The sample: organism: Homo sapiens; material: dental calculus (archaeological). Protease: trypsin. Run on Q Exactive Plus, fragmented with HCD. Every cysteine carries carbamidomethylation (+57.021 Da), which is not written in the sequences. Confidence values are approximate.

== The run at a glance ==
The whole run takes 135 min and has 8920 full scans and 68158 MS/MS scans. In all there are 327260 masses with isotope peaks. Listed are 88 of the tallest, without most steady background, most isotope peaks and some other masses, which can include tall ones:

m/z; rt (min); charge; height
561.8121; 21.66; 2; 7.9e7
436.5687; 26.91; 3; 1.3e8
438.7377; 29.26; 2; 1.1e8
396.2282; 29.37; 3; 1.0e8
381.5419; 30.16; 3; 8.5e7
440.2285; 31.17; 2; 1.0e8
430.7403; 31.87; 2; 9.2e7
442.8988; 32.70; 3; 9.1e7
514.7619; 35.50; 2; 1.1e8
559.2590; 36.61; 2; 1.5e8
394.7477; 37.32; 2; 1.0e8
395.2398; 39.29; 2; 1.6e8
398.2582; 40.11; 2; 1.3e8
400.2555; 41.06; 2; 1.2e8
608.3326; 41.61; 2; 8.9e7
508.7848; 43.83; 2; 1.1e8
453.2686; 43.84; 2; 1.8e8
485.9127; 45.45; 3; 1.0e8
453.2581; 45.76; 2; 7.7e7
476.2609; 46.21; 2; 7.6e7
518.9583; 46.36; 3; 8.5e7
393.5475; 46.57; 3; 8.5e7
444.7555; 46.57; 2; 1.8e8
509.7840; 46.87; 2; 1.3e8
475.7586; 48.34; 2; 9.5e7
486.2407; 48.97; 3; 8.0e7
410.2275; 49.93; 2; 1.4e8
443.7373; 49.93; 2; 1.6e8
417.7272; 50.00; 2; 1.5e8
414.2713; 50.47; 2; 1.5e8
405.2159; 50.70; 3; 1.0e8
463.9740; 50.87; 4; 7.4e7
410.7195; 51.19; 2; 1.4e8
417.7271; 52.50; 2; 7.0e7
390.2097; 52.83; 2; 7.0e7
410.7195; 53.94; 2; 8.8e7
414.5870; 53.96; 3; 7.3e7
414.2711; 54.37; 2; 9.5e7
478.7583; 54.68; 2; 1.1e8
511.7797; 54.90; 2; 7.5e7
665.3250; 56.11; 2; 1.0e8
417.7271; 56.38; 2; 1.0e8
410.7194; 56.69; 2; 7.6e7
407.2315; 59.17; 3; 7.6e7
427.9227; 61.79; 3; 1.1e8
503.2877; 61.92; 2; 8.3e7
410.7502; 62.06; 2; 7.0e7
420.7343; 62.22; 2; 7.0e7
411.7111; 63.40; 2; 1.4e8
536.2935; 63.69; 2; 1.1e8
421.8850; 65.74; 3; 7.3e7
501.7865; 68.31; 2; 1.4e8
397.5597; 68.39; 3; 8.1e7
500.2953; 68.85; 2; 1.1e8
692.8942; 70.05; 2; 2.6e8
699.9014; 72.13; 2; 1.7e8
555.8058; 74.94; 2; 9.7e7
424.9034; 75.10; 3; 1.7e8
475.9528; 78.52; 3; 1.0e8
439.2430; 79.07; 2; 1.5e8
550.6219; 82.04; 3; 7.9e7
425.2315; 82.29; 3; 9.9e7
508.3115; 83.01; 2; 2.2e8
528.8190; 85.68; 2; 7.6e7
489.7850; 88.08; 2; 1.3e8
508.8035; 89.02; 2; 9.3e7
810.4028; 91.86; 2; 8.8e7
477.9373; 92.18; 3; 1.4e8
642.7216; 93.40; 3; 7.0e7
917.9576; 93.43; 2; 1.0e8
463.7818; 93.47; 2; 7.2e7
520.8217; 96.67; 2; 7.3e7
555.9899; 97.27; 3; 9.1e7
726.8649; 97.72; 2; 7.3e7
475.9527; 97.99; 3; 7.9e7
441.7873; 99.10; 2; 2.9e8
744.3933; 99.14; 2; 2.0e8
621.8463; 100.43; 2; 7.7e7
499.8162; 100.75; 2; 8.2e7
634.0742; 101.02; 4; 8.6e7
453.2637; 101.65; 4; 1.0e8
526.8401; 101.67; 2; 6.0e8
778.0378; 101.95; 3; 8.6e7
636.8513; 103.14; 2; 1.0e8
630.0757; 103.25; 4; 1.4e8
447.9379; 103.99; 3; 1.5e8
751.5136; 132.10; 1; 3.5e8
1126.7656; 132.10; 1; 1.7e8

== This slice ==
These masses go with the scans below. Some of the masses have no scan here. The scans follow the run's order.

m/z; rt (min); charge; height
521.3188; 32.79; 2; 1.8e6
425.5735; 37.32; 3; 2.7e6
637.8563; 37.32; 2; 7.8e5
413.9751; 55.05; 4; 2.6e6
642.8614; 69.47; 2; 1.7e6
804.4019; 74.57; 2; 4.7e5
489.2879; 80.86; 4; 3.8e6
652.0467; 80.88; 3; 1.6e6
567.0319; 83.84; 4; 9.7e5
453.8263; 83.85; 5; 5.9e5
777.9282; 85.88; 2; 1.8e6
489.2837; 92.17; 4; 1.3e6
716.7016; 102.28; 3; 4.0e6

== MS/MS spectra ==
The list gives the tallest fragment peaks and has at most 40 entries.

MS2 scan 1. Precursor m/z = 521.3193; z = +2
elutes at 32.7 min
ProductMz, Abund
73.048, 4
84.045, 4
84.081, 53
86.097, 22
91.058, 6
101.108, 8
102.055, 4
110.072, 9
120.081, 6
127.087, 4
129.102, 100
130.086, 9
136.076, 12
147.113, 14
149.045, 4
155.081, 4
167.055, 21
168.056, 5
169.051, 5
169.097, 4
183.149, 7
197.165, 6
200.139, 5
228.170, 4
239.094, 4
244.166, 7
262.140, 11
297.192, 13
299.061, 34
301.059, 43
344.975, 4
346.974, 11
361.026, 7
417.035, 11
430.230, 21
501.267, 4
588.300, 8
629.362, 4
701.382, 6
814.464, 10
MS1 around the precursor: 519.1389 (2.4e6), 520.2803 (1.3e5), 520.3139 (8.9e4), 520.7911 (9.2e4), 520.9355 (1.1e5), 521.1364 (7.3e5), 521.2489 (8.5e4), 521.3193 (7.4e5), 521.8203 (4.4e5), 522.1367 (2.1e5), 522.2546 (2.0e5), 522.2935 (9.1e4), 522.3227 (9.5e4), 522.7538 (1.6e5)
Possible peptides:
* KVLRHFNK - 50%
* KVIVTPAGEK - 10%
Different peptides fit this precursor.
Marked peaks (first sequence):
  84.081 K-NH3 immonium
  86.097 L/I immonium
  101.108 a1
  110.072 H immonium
  120.081 F immonium
  129.102 y1-H2O
  130.086 y1-NH3
  147.113 y1
  228.170 b2
  701.382 y5
  814.464 y6

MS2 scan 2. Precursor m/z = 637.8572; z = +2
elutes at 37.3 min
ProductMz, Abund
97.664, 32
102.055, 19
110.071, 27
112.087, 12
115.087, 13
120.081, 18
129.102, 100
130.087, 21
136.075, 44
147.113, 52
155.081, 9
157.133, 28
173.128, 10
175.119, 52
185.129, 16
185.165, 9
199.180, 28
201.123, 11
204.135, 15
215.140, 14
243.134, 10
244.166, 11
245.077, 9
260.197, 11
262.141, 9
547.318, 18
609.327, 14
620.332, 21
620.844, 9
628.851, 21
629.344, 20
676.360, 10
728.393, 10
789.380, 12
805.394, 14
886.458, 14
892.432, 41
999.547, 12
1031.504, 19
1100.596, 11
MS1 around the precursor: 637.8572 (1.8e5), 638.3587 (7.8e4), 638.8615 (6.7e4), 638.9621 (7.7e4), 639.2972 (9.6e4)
Possible peptides:
* LLRSEEASLTR - 99%
Marked peaks:
  102.055 E immonium
  112.087 R-NH3 immonium
  175.119 y1
  199.180 a2
  547.318 y5
  628.851 parent-H2O²⁺
  629.344 parent-NH3²⁺
  676.360 y6
  728.393 b6
  805.394 y7
  886.458 b8
  892.432 y8
  999.547 b9
  1031.504 y9-NH3
  1100.596 b10

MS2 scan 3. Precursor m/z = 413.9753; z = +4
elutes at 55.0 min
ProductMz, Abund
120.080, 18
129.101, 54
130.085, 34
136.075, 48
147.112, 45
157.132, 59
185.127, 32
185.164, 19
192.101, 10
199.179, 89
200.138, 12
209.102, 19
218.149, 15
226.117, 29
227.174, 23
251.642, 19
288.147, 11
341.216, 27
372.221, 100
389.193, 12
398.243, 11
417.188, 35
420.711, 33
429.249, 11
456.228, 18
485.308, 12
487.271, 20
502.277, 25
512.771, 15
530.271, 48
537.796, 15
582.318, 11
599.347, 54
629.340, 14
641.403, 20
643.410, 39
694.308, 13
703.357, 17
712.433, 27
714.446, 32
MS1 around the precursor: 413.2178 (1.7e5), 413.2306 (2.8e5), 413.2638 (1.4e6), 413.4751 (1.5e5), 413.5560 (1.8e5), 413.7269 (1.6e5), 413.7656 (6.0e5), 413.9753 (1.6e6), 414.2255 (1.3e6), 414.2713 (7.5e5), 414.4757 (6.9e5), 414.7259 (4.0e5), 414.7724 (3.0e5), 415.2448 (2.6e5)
Possible peptides:
* MRELVLAHQDELAK - 99%
Marked peaks:
  129.101 y1-H2O
  130.085 y1-NH3
  147.112 y1
  200.138 y2-H2O
  218.149 y2
  288.147 b2
  389.193 a3
  417.188 b3
  420.711 y7²⁺
  456.228 y8²⁺
  502.277 a4
  512.771 y9²⁺
  530.271 b4
  629.340 b5
  703.357 y6

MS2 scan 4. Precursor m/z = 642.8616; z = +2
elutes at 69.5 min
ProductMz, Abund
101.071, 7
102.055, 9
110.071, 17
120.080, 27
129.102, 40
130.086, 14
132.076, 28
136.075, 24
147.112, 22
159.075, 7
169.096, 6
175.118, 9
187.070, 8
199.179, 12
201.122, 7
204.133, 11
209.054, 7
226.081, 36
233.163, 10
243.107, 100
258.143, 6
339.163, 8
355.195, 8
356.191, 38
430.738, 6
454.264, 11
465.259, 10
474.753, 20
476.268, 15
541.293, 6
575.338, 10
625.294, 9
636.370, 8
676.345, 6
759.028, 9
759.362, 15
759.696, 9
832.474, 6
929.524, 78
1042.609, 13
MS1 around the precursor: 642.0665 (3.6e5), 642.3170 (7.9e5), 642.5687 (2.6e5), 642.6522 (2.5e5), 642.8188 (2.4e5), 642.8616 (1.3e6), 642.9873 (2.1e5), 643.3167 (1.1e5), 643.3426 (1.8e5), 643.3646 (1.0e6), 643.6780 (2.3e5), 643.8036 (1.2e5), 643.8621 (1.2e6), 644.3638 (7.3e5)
Possible peptides:
* NQLPGTVVSIEK - 99%
Marked peaks:
  101.071 Q immonium
  102.055 E immonium
  129.102 y1-H2O
  130.086 y1-NH3
  147.112 y1
  159.075 internal GT
  201.122 internal TV
  226.081 b2-NH3
  243.107 b2
  258.143 y2-H2O
  339.163 b3-NH3
  355.195 internal PGTV
  356.191 b3
  454.264 internal PGTVV
  476.268 y4
  541.293 internal PGTVVS
  575.338 y5
  832.474 y8
  929.524 y9
  1042.609 y10

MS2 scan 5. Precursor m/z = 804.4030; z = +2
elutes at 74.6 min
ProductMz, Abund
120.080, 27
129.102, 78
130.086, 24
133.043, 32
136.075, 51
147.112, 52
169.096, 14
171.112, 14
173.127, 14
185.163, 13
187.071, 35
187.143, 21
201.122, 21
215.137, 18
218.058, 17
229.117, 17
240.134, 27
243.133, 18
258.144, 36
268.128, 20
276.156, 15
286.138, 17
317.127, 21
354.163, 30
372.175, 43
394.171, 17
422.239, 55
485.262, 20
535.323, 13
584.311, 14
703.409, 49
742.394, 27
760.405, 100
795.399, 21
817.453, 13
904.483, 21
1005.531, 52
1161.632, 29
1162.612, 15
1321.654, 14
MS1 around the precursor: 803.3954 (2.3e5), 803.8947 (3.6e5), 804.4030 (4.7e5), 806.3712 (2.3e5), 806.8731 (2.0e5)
Possible peptides:
* Q(+0.98)GVCGVTSNPAIFQK picked at isotope +1 - 90%
Marked peaks:
  120.080 F immonium
  129.102 y1-H2O
  130.086 y1-NH3
  133.043 C(cam) immonium
  147.112 y1
  169.096 internal PA
  173.127 internal VT-CO
  187.071 b2
  201.122 internal VT
  218.058 internal CG
  258.144 a3
  268.128 b3-H2O
  286.138 b3
  317.127 internal GVC
  422.239 y3
  535.323 y4
  703.409 y6
  817.453 y7
  904.483 y8
  1005.531 y9
  1161.632 y11
  1321.654 y12

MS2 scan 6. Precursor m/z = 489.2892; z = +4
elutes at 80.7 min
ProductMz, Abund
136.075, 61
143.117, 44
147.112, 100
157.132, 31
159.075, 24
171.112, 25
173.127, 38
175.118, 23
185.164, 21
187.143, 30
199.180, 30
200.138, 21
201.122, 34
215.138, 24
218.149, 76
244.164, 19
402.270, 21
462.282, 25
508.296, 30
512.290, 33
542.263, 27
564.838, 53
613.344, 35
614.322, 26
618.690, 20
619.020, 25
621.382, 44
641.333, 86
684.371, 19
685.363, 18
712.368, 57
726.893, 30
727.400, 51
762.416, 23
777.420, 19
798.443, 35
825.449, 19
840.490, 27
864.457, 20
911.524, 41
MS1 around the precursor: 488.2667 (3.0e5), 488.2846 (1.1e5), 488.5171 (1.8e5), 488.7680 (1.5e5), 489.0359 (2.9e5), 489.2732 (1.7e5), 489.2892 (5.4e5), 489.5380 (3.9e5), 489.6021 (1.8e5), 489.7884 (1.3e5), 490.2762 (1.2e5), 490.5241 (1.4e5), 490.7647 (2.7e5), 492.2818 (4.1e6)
Possible peptides:
* VARANEALLTRQLDAIAK picked at isotope +1 - 99%
Marked peaks:
  143.117 a2
  147.112 y1
  171.112 b2
  187.143 internal LT-CO
  200.138 y2-H2O
  201.122 y2-NH3
  215.138 internal LT
  218.149 y2
  402.270 y4
  508.296 y9²⁺
  512.290 b5
  564.838 y10²⁺
  618.690 y17³⁺
  619.020 y17³⁺+i
  621.382 y11²⁺
  641.333 b6
  684.371 a7
  712.368 b7
  825.449 b8

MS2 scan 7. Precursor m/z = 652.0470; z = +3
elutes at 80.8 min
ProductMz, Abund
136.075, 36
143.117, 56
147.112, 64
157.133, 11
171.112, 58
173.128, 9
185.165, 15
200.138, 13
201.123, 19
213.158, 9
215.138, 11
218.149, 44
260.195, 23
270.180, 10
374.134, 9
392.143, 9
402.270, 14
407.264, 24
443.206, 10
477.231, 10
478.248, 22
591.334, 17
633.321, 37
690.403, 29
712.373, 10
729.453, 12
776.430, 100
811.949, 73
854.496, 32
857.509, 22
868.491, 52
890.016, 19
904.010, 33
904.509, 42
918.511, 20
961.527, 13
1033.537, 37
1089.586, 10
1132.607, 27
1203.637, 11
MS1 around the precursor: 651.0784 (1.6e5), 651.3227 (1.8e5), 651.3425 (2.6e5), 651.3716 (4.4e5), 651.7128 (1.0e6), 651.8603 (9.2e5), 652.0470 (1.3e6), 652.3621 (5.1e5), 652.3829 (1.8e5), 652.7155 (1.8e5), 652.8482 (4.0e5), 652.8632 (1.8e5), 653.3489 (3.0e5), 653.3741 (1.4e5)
Possible peptides:
* VARANEALLTRQLDAIAK picked at isotope +1 - 90%
Marked peaks:
  143.117 a2
  147.112 y1
  171.112 b2
  200.138 y2-H2O
  201.123 y2-NH3
  215.138 internal LT
  218.149 y2
  402.270 y4
  712.373 b7
  776.430 b14²⁺
  811.949 b15²⁺
  868.491 b16²⁺
  904.010 b17²⁺
  904.509 b17²⁺+i

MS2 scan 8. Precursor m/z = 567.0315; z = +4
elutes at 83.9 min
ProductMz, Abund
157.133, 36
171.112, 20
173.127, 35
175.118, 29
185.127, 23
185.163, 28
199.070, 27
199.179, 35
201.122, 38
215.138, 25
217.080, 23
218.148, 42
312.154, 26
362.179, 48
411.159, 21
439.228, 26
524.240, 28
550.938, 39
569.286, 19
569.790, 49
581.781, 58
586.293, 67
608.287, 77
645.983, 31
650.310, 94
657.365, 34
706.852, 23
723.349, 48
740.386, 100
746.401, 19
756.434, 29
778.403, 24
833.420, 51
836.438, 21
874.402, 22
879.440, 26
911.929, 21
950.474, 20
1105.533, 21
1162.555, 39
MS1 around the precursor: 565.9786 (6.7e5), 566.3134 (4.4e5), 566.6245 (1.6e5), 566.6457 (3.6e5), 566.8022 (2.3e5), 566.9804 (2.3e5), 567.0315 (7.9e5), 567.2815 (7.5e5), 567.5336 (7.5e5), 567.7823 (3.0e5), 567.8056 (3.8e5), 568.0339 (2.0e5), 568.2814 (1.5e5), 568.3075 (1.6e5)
Possible peptides:
* ESLLGDTHIHGPEGVHFYTR - 99%
Marked peaks:
  171.112 internal LG
  173.127 internal SL-CO
  175.118 y1
  199.070 b2-H2O
  201.122 internal SL
  217.080 b2
  312.154 b3-H2O
  362.179 y5²⁺
  411.159 internal GDTH
  439.228 y3
  550.938 y14³⁺
  581.781 y10²⁺
  586.293 y4
  608.287 y16³⁺
  645.983 y17³⁺
  650.310 y11²⁺
  706.852 y12²⁺
  723.349 y5
  879.440 y7
  911.929 y16²⁺
  1105.533 y9
  1162.555 y10

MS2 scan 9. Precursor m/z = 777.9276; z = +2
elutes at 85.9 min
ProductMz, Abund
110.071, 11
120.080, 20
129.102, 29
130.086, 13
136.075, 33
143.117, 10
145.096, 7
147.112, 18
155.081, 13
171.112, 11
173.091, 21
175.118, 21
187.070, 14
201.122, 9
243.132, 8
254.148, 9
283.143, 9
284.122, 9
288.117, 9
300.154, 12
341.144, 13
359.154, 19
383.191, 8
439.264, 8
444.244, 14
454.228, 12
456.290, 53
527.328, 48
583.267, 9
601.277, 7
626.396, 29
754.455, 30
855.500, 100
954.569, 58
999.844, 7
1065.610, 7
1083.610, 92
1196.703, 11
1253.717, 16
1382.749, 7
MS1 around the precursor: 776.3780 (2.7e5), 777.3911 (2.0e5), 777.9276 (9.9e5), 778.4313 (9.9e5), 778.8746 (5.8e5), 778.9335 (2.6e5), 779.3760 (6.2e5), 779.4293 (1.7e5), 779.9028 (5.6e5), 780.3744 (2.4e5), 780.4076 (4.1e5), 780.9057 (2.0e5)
Possible peptides:
* ATEGIEVTQVAPLAR - 99%
Marked peaks:
  143.117 internal GI-CO
  145.096 a2
  155.081 b2-H2O
  171.112 internal GI
  173.091 b2
  175.118 y1
  187.070 internal EG
  201.122 internal VT
  243.132 internal IE
  284.122 b3-H2O
  288.117 internal TEG
  300.154 internal EGI
  341.144 b4-H2O
  359.154 b4
  439.264 y4-NH3
  454.228 b5-H2O
  456.290 y4
  527.328 y5
  583.267 b6-H2O
  601.277 b6
  626.396 y6
  754.455 y7
  855.500 y8
  954.569 y9
  1083.610 y10
  1196.703 y11
  1253.717 y12
  1382.749 y13

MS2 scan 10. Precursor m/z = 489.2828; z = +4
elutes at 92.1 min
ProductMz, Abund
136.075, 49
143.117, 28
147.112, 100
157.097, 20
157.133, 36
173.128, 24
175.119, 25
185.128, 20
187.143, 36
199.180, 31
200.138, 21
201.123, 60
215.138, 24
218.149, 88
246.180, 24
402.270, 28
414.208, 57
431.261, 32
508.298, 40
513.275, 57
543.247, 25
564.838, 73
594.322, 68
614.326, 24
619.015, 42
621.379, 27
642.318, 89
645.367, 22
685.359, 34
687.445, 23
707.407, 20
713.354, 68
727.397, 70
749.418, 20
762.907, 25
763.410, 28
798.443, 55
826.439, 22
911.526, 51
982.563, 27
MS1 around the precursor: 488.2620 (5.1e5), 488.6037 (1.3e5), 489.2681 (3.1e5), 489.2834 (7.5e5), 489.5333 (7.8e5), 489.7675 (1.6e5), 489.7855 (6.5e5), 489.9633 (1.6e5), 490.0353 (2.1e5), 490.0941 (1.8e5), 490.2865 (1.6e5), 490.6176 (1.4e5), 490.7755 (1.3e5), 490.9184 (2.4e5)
Possible peptides:
* VARAN(+0.98)EALLTRQLDAIAK - 95%
Marked peaks:
  143.117 a2
  147.112 y1
  157.133 internal AL-CO
  185.128 internal AL
  187.143 internal LT-CO
  200.138 y2-H2O
  201.123 y2-NH3
  215.138 internal LT
  218.149 y2
  402.270 y4
  414.208 internal ARAN(+0.98)
  508.298 y9²⁺
  513.275 b5
  564.838 y10²⁺
  614.326 a6
  619.015 y17³⁺
  621.379 y11²⁺
  642.318 b6
  685.359 a7
  713.354 b7
  798.443 a8
  826.439 b8

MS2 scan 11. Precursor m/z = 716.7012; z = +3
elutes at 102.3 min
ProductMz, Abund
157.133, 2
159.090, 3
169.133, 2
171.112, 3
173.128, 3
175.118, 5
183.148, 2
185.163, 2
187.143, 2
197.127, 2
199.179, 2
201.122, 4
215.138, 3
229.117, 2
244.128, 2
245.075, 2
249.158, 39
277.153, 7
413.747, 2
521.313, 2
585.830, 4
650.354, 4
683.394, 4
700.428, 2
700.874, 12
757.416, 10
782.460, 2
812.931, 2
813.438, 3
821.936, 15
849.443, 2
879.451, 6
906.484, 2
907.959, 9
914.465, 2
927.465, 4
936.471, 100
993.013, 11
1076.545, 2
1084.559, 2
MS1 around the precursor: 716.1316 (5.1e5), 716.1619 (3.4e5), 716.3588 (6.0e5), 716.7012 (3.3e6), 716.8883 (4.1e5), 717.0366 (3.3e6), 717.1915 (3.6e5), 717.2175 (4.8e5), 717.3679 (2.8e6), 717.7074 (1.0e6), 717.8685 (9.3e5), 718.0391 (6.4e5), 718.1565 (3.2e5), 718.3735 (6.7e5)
Possible peptides:
* YLGGDELTEEEIVGALRQR - 99%
Marked peaks:
  171.112 internal LG
  175.118 y1
  187.143 internal LT-CO
  197.127 internal LT-H2O
  215.138 internal LT
  245.075 internal DE
  249.158 a2
  277.153 b2
  521.313 y9²⁺
  585.830 y10²⁺
  650.354 y11²⁺
  683.394 y6-NH3
  700.874 y12²⁺
  757.416 y13²⁺
  782.460 y7-NH3
  812.931 y14-H2O²⁺
  813.438 y14-H2O²⁺+i
  821.936 y14²⁺
  879.451 y15²⁺
  907.959 y16²⁺
  927.465 y17-H2O²⁺
  936.471 y17²⁺
  993.013 y18²⁺

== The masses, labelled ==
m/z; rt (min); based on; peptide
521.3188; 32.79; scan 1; KVLRHFNK (uncertain)
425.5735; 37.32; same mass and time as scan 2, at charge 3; LLRSEEASLTR
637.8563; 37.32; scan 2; LLRSEEASLTR
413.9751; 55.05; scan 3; MRELVLAHQDELAK
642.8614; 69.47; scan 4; NQLPGTVVSIEK
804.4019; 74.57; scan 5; Q(+0.98)GVCGVTSNPAIFQK picked at isotope +1
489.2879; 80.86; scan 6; VARANEALLTRQLDAIAK picked at isotope +1
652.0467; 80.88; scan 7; VARANEALLTRQLDAIAK picked at isotope +1
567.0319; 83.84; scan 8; ESLLGDTHIHGPEGVHFYTR
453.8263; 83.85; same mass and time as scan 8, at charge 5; ESLLGDTHIHGPEGVHFYTR
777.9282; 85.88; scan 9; ATEGIEVTQVAPLAR
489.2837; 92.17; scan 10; VARAN(+0.98)EALLTRQLDAIAK
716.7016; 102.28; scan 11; YLGGDELTEEEIVGALRQR